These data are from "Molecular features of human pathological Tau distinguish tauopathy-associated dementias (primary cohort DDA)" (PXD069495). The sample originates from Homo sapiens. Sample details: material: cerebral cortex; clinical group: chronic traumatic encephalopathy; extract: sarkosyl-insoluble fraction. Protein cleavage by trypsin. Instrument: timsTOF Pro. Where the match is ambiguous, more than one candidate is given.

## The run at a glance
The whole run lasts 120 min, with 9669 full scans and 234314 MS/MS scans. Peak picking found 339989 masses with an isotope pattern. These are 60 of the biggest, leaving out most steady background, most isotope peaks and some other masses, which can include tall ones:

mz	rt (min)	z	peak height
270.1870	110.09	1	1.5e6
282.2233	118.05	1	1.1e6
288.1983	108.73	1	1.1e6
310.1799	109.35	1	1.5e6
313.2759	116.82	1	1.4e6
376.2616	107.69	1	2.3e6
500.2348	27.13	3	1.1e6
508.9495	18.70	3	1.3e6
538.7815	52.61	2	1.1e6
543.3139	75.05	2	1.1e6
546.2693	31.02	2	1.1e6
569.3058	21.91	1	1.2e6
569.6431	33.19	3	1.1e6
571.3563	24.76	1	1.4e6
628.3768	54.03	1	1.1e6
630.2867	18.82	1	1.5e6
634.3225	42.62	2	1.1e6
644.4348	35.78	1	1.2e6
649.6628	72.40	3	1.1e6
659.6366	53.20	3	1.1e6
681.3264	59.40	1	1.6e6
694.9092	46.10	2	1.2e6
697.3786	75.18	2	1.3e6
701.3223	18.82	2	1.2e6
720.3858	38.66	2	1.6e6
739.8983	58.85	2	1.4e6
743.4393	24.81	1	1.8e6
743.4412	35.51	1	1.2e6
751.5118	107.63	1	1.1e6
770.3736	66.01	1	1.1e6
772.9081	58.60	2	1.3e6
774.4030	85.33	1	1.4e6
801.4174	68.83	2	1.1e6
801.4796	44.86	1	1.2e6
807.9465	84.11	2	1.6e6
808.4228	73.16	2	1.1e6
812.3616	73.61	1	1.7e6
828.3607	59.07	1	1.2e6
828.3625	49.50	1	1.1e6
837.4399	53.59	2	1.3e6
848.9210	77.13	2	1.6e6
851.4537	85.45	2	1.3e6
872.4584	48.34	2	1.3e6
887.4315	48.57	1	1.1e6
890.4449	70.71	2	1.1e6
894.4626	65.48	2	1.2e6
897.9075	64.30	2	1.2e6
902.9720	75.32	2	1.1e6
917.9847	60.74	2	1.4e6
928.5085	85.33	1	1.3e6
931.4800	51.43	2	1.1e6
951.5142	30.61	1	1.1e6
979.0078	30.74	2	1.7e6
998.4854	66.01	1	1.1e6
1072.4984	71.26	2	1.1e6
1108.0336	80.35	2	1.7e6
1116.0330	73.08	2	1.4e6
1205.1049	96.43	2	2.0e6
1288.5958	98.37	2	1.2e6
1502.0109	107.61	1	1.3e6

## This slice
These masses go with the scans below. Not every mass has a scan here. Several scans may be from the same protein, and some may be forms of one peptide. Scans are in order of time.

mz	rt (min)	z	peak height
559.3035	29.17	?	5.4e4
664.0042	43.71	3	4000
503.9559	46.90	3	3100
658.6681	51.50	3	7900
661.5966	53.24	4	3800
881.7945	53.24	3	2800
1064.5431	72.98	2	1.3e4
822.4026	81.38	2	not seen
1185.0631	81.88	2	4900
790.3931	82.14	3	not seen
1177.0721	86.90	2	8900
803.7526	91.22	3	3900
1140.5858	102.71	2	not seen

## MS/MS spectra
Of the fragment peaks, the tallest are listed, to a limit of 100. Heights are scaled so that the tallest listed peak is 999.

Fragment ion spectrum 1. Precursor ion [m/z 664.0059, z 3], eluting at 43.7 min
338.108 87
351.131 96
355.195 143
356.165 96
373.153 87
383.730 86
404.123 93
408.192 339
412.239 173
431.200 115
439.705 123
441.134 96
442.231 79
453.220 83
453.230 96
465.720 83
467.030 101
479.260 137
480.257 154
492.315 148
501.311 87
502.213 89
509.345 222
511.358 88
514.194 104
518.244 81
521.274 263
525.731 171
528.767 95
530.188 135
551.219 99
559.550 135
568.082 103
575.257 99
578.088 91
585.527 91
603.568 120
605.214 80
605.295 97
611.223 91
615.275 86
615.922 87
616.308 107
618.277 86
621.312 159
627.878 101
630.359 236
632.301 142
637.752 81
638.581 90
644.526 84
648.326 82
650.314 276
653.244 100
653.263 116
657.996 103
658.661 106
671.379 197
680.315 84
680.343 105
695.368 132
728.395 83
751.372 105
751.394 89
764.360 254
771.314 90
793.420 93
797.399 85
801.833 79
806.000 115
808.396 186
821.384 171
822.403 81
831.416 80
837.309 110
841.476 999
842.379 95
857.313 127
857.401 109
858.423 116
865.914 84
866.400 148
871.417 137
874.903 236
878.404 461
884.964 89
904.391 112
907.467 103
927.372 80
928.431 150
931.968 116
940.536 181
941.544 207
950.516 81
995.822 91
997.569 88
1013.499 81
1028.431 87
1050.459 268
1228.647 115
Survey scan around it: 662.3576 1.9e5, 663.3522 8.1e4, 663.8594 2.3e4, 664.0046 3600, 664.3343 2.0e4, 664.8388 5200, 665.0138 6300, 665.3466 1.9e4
Top candidate: KIPGISSTGVGDGGNELGM[Oxidation]GK (0.99)
From: D-glutamate cyclase, mitochondrial (DGLUCY, Q7Z3D6)
Peaks accounted for:
408.192  y4
521.274  y5
650.314  y6
764.360  y7
821.384  y8
878.404  y9
439.705  y9^2
1050.459  y11
525.731  y11^2
575.257  y12^2
874.903  y19^2
509.345  b5
841.476  b9
940.536  b10
997.569  b11
632.301  y6-H2O
865.914  y19-H2O^2
866.400  y19-NH3^2
492.315  b5-NH3
383.730  b8-H2O^2
412.239  b9-H2O^2
657.996  parent-H2O^3
355.195  int(PGIS)
442.231  int(PGISS)
941.544  b10+i
Further peaks fit a co-eluting peptide: KNYMSNPSYNYEIVNR (3+), giving y4 501.311, y5 630.359, y6 793.420, y7 907.467

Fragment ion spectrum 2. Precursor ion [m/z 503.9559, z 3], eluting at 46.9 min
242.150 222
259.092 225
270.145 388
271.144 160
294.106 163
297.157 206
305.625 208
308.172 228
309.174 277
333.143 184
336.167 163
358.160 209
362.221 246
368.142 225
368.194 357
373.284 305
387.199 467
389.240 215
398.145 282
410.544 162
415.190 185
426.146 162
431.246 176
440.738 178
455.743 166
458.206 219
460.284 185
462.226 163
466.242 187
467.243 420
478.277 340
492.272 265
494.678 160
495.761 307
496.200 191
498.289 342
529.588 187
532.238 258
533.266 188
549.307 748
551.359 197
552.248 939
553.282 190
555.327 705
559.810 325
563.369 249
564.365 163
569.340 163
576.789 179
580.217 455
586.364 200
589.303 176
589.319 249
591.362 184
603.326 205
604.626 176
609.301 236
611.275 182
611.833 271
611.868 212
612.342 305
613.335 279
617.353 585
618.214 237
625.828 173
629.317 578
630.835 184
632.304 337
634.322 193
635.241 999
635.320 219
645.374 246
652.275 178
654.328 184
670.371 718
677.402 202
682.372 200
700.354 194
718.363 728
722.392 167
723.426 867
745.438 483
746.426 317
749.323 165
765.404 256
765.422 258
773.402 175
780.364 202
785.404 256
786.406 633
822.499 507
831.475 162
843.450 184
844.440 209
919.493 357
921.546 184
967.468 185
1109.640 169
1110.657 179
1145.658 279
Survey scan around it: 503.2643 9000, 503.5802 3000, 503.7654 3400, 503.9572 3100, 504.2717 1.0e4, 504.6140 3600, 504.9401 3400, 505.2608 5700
Top candidate: GIGHLLC[Propionamide]KDELLK (0.99)
From: D-glutamate cyclase, mitochondrial (DGLUCY, Q7Z3D6)
Peaks accounted for:
373.284  y3
617.353  y5
309.174  y5^2
745.438  y6
919.493  y7
1145.658  y9
670.371  y11^2
478.277  b5
591.362  b6
765.404  b7
625.828  b11^2
682.372  b12^2
495.761  b9-H2O^2
563.369  a6

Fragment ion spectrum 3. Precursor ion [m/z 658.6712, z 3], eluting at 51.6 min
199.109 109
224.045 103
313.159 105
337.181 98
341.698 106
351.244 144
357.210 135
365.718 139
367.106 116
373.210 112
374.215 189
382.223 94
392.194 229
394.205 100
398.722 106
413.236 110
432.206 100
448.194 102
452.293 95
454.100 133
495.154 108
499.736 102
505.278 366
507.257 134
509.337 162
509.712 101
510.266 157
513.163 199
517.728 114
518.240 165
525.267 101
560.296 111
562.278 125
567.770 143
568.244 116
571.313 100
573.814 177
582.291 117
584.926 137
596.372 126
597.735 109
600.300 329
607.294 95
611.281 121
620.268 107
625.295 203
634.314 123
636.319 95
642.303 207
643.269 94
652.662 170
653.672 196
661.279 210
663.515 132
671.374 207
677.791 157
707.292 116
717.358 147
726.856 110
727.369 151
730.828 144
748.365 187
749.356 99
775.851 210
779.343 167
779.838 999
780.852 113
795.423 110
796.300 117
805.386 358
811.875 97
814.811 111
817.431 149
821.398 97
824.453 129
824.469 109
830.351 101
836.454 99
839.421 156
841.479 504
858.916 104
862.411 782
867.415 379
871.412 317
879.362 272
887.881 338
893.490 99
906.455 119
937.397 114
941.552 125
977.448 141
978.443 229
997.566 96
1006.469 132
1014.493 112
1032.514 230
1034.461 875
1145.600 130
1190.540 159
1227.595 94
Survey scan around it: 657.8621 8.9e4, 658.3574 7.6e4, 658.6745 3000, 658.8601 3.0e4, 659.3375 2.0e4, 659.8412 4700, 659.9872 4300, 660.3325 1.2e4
Compared with scan 1, the neutral mass is about 16.00 Da lighter. The peaks in common include that scan's b5, b9 and b11. Moved by the same mass: scan 1's y4 to 392.194, y5 to 505.278, y6 to 634.314, y7 to 748.365, y8 to 805.386.
Top candidate: KIPGISSTGVGDGGNELGMGK (0.99)
From: D-glutamate cyclase, mitochondrial (DGLUCY, Q7Z3D6)
Peaks accounted for:
392.194  y4
505.278  y5
634.314  y6
748.365  y7
805.386  y8
862.411  y9
977.448  y10
1034.461  y11
517.728  y11^2
1190.540  y13
509.337  b5
596.372  b6
841.479  b9
997.566  b11
824.453  b9-NH3
726.856  b16-NH3^2
652.662  parent-H2O^3

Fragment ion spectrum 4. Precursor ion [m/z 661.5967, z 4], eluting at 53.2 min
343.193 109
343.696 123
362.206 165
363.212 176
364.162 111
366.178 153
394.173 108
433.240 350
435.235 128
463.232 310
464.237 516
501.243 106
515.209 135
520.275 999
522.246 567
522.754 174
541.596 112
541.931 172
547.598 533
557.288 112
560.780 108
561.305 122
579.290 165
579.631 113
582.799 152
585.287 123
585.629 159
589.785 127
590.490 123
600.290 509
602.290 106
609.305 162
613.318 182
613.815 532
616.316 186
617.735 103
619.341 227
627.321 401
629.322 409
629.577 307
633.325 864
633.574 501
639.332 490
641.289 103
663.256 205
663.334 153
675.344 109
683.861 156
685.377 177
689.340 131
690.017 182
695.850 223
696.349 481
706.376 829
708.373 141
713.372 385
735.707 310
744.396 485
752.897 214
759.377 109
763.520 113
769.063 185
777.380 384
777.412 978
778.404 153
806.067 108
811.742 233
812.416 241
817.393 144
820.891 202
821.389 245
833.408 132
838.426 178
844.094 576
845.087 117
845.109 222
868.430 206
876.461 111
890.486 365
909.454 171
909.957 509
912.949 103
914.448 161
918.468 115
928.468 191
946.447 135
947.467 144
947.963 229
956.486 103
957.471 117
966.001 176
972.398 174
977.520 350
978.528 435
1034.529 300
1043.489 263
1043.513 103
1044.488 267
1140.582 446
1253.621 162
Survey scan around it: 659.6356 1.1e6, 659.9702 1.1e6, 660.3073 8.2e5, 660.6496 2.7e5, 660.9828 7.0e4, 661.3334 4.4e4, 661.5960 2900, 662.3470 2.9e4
Top candidate: IPEVHHISQDPLHYSIASVSASQK (0.99)
From: D-glutamate cyclase, mitochondrial (DGLUCY, Q7Z3D6)
Peaks accounted for:
362.206  y3
433.240  y4
520.275  y5
619.341  y6
706.376  y7
777.412  y8
890.486  y9
977.520  y10
1140.582  y11
639.332  y12^2
744.396  y14^2
909.454  y17^2
966.001  y18^2
1034.529  y19^2
690.017  y19^3
735.707  y20^3
811.742  y22^3
844.094  y23^3
633.325  y23^4
713.372  b6
1253.621  b11
627.321  b11^2
683.861  b12^2
585.287  b15^3
689.340  y7-NH3
957.471  y18-NH3^2
675.344  b12-NH3^2
868.430  b15-H2O^2
685.377  a6
366.178  int(EVH)
463.232  int(PEVH)
501.243  int(LHYS)
600.290  int(PEVHH)
633.574  y23^4+i

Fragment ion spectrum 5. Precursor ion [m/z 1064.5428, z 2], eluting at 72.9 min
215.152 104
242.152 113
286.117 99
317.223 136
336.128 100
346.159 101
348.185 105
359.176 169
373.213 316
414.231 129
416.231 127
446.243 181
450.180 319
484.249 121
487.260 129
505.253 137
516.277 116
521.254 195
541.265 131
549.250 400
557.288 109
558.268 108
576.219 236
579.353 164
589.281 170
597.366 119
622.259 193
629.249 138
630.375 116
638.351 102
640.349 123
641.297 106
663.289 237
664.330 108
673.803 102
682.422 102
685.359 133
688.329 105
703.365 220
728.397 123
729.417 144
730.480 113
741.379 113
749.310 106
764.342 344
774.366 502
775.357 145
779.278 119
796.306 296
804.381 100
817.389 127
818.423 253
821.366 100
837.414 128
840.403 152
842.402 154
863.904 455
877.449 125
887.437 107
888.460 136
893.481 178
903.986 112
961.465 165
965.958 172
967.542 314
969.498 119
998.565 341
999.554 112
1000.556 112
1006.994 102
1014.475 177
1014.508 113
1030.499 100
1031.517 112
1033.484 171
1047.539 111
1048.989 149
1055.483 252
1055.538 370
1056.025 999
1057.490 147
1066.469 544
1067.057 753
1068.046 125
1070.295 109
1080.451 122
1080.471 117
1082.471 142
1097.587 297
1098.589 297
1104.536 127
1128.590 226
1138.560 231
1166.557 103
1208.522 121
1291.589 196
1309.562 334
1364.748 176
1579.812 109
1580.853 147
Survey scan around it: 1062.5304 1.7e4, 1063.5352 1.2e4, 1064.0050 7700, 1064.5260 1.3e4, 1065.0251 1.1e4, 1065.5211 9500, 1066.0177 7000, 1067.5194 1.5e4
Top candidate: FC[Propionamide]QVNTGPLPLLGQSEPEK (0.99)
From: D-glutamate cyclase, mitochondrial (DGLUCY, Q7Z3D6)
Peaks accounted for:
373.213  y3
589.281  y5
774.366  y7
887.437  y8
1097.587  y10
1364.748  y13
1579.812  y15
903.986  y17^2
450.180  b3
549.250  b4
663.289  b5
764.342  b6
821.366  b7
1031.517  b9
484.249  y4-H2O
1014.475  b9-NH3
521.254  a4
1055.538  parent-H2O^2
1056.025  parent-NH3^2
1098.589  y10+i

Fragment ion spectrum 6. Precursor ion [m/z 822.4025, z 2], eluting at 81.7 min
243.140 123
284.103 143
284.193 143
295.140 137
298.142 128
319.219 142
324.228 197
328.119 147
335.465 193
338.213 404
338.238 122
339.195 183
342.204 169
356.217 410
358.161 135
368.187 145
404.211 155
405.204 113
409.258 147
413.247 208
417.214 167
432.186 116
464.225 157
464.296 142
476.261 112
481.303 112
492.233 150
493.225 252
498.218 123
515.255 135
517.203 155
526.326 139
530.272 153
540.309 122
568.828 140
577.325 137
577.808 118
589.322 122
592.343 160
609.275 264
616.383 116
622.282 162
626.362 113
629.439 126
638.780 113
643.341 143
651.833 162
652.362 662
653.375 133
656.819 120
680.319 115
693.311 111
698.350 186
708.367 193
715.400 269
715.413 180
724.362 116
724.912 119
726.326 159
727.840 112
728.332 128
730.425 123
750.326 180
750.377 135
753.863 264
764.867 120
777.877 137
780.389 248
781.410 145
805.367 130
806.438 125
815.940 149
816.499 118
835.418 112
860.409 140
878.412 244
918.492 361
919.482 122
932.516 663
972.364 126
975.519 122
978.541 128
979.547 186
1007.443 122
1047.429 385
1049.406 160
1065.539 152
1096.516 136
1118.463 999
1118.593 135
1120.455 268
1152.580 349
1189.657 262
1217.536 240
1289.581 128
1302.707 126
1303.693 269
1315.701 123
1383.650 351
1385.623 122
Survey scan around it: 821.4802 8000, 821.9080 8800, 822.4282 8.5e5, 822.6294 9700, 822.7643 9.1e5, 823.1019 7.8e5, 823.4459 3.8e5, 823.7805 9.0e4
Top candidate: FLGC[Propionamide]SFSLEEALEK (0.65); or other (0.35)
From: D-glutamate cyclase, mitochondrial (DGLUCY, Q7Z3D6), if the peptide is right
Peaks accounted for:
589.322  y5
918.492  y8
1065.539  y9
1152.580  y10
1383.650  y12
492.233  b4
726.326  b6

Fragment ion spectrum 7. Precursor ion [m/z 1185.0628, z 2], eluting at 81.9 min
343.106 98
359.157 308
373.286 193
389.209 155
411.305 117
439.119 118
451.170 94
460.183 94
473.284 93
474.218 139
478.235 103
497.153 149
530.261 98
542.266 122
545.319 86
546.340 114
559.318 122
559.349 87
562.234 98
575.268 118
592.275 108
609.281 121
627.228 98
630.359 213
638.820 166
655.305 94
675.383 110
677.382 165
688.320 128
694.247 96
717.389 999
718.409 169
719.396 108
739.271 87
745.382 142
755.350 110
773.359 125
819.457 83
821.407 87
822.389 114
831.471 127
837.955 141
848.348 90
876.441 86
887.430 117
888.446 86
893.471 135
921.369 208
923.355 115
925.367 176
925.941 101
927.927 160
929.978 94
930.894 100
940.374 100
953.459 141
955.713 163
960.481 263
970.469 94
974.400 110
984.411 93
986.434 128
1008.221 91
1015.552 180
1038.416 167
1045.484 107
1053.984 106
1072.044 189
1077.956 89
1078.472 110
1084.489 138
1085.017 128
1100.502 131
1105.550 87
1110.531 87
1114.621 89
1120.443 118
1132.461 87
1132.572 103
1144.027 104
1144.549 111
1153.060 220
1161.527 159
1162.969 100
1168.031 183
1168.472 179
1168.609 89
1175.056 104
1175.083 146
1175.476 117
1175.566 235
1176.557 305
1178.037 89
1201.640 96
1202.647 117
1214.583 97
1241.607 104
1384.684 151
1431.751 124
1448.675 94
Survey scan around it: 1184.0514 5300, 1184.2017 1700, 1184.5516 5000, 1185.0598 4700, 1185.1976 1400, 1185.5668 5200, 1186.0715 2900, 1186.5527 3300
Top candidate: TM[Oxidation]MAC[Propionamide]GGSIQTSVNALSADVLGR (0.45); or TMM[Oxidation]AC[Propionamide]GGSIQTSVNALSADVLGR (0.45)
The site of the modification is ambiguous.
From: T-complex protein 1 subunit eta (CCT7, Q99832)
Peaks accounted for (best match):
559.318  y5
630.359  y6
717.389  y7
1015.552  y10
1114.621  y11
1201.640  y12
451.170  b4
739.271  b7
1168.472  b11
921.369  b9-H2O
1153.060  parent-CH4SO^2
1176.557  parent-NH3^2
1202.647  y12+i

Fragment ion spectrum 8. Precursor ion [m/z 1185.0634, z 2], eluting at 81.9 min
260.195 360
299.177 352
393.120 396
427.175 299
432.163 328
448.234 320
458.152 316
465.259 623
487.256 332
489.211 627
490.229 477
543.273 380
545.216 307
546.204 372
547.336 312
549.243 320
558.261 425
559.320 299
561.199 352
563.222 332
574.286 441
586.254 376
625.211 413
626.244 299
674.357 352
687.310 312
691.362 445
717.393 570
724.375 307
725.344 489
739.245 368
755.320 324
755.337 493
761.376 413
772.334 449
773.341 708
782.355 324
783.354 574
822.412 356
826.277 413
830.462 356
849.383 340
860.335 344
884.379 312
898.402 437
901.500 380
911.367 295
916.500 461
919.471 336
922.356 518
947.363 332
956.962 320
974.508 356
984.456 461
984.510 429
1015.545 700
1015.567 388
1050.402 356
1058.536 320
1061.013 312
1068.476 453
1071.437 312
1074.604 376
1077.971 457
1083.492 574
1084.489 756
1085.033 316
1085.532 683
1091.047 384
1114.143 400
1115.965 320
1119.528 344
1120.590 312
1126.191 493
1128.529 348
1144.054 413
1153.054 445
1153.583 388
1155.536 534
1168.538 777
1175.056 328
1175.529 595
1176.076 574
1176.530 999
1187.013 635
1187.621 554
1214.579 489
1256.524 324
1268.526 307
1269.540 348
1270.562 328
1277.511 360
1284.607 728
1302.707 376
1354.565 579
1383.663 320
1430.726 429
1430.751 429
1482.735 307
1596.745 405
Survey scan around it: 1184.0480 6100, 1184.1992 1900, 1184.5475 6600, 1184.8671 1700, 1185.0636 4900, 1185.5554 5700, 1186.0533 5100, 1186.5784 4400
Top candidate: TMM[Oxidation]AC[Propionamide]GGSIQTSVNALSADVLGR (0.50); or TM[Oxidation]MAC[Propionamide]GGSIQTSVNALSADVLGR (0.40)
The site of the modification is ambiguous.
From: T-complex protein 1 subunit eta (CCT7, Q99832)
Peaks accounted for (best match):
559.320  y5
717.393  y7
830.462  y8
901.500  y9
1015.545  y10
1302.707  y13
1430.751  y14
625.211  b5
739.245  b7
826.277  b8
1354.565  b13
1050.402  b10-NH3
1153.054  parent-CH4SO^2
1176.076  parent-H2O^2
1176.530  parent-NH3^2

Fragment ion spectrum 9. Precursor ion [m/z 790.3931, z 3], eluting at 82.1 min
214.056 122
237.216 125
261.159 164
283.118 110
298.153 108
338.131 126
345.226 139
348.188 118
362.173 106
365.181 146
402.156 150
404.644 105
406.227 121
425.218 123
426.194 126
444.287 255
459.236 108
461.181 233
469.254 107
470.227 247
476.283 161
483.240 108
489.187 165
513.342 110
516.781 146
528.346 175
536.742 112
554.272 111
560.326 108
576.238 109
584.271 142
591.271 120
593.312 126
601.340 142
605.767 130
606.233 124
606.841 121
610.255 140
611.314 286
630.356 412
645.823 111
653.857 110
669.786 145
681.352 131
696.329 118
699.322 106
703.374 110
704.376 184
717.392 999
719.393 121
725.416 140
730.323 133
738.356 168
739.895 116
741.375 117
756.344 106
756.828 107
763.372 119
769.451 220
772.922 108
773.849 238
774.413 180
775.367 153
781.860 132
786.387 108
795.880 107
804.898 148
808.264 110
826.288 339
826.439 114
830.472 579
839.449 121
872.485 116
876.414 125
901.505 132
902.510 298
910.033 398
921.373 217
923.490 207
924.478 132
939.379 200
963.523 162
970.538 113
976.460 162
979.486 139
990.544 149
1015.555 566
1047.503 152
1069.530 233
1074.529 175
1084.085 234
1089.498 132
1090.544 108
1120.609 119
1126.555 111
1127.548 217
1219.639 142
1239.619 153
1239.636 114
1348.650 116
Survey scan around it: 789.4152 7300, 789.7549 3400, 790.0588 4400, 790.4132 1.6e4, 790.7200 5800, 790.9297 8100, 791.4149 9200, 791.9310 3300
Top candidate: TMM[Oxidation]AC[Propionamide]GGSIQTSVNALSADVLGR (0.55); or TM[Oxidation]MAC[Propionamide]GGSIQTSVNALSADVLGR (0.35)
The site of the modification is ambiguous.
From: T-complex protein 1 subunit eta (CCT7, Q99832)
Peaks accounted for (best match):
345.226  y3
444.287  y4
630.356  y6
717.392  y7
830.472  y8
901.505  y9
1015.555  y10
601.340  y12^2
826.288  b8
939.379  b9
808.264  b8-H2O
921.373  b9-H2O
Further peaks fit a co-eluting peptide: SPGVLFLQFGEETR (2+), giving y5 591.271, y8 979.486, y9 1126.555, y10 1239.636

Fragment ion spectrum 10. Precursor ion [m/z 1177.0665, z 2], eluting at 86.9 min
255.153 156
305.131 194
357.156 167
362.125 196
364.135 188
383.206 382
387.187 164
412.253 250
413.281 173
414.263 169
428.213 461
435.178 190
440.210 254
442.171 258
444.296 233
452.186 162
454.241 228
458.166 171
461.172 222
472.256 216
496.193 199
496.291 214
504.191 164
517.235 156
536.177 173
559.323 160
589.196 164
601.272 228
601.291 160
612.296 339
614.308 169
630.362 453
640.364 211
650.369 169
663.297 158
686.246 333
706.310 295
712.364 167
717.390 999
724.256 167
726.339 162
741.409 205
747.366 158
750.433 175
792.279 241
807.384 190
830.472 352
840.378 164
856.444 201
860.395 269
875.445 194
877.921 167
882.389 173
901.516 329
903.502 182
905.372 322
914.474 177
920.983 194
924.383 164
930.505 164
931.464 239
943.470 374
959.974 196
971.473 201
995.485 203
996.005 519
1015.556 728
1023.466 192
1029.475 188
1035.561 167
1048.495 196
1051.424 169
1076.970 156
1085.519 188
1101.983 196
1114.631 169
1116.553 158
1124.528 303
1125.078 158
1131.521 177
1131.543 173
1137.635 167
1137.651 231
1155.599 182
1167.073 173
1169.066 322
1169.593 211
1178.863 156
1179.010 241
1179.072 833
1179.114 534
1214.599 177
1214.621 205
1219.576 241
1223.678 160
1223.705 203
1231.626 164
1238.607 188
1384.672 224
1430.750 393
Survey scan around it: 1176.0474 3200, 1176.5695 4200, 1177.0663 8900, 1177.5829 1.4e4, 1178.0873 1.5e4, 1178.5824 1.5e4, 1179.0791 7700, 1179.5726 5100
Top candidate: TMMAC[Propionamide]GGSIQTSVNALSADVLGR (0.99)
From: T-complex protein 1 subunit eta (CCT7, Q99832)
Peaks accounted for:
444.296  y4
559.323  y5
630.362  y6
717.390  y7
830.472  y8
901.516  y9
1015.556  y10
1114.631  y11
1430.750  y14
959.974  y19^2
364.135  b3
435.178  b4
1051.424  b10
792.279  b8-H2O
905.372  b9-H2O
387.187  int(LSAD)

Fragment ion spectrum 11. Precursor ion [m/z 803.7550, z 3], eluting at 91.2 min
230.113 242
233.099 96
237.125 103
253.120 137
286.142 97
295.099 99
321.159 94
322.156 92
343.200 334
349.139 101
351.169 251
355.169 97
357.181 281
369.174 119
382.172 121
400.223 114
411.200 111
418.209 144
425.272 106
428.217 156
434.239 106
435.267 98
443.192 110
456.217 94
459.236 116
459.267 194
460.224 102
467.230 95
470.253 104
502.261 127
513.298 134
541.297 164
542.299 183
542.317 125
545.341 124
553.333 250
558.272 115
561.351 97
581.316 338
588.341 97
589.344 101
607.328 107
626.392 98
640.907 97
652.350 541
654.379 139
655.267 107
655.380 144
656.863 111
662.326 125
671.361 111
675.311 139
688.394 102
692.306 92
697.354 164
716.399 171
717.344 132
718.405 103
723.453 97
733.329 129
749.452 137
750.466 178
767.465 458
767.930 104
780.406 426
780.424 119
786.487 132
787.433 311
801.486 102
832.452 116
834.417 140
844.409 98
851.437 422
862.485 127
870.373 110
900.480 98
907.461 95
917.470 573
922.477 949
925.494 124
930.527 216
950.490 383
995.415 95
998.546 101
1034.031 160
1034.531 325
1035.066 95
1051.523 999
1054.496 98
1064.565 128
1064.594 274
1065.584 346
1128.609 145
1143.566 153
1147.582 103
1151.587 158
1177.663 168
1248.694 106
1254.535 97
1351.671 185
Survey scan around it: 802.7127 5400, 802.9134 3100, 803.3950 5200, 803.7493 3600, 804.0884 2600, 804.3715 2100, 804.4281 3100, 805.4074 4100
Top candidate: TQIPILTYQGGSVEAAQAFLC[Propionamide]K (0.98)
From: D-glutamate cyclase, mitochondrial (DGLUCY, Q7Z3D6)
Peaks accounted for:
321.159  y2
434.239  y3
581.316  y4
652.350  y5
780.406  y6
851.437  y7
922.477  y8
1051.523  y9
1351.671  y13
1034.031  y19^2
230.113  b2
343.200  b3
553.333  b5
767.465  b7
930.527  b8
834.417  y7-NH3
749.452  b7-H2O
418.209  int(AQAF)
425.272  int(PILT)
588.341  int(PILTY)
716.399  int(PILTYQ)
1034.531  y19^2+i
Further peaks fit a co-eluting peptide: AGDIALLYLQEIER (2+), giving b5 428.217, b6 541.297, b7 654.379, y6 787.433, y7 950.490

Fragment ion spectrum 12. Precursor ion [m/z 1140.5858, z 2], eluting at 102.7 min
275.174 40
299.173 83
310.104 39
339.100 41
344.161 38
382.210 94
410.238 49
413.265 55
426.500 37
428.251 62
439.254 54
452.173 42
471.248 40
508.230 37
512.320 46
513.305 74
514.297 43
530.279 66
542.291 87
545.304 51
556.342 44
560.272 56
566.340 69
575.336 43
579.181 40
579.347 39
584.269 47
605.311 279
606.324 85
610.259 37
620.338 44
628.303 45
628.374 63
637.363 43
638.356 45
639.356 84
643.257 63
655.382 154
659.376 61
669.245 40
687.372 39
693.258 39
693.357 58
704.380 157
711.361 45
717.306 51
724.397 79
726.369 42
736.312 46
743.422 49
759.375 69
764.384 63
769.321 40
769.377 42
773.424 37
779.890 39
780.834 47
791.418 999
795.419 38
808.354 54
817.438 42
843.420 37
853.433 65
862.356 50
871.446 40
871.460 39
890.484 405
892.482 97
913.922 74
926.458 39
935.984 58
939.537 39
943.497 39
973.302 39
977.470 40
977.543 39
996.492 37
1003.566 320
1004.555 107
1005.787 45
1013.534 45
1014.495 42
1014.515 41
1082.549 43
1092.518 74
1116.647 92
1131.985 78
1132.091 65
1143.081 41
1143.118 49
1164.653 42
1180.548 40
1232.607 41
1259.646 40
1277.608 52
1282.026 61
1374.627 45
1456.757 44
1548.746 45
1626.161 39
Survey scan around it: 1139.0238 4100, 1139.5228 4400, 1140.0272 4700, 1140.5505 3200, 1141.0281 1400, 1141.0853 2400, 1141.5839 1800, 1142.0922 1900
Top candidate: INALTAASEAAC[Trioxidation]LIVSVDETIK (0.90)
From: T-complex protein 1 subunit eta (CCT7, Q99832)
Peaks accounted for:
605.311  y5
704.380  y6
791.418  y7
890.484  y8
1003.566  y9
1116.647  y10
299.173  b3
513.305  b5
655.382  b7
871.446  b9
1013.534  b11
1277.608  b13
926.458  y18-NH3^2
566.340  b6-H2O
637.363  b7-H2O
638.356  b7-NH3
724.397  b8-H2O
853.433  b9-H2O
996.492  b11-NH3
1132.091  parent-NH3^2

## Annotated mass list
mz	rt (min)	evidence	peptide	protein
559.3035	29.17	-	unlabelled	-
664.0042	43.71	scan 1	KIPGISSTGVGDGGNELGM[Oxidation]GK	DGLUCY
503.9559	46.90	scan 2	GIGHLLC[Propionamide]KDELLK	DGLUCY
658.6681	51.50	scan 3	KIPGISSTGVGDGGNELGMGK	DGLUCY
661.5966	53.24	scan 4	IPEVHHISQDPLHYSIASVSASQK	DGLUCY
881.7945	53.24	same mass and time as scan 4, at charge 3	IPEVHHISQDPLHYSIASVSASQK	DGLUCY
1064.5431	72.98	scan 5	FC[Propionamide]QVNTGPLPLLGQSEPEK	DGLUCY
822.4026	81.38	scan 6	FLGC[Propionamide]SFSLEEALEK (uncertain)	DGLUCY, if the peptide is right
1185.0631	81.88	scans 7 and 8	TMM[Oxidation]AC[Propionamide]GGSIQTSVNALSADVLGR (site uncertain)	CCT7
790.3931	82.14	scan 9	TMM[Oxidation]AC[Propionamide]GGSIQTSVNALSADVLGR (site uncertain)	CCT7
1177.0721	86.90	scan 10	TMMAC[Propionamide]GGSIQTSVNALSADVLGR	CCT7
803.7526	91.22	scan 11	TQIPILTYQGGSVEAAQAFLC[Propionamide]K	DGLUCY
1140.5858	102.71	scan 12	INALTAASEAAC[Trioxidation]LIVSVDETIK	CCT7

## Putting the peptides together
- Scans 1, 2, 3, 4, 5 and 11: 5 peptides of D-glutamate cyclase, mitochondrial (DGLUCY, Q7Z3D6). These scans cover residues 55-73, 271-294, 310-322, 398-419 and 469-489 of its 616 residues. Scan 6 may belong here too.
- Scans 7, 8, 9, 10 and 12: 2 peptides of T-complex protein 1 subunit eta (CCT7, Q99832). These scans cover residues 322-344 and 500-521 of its 543 residues.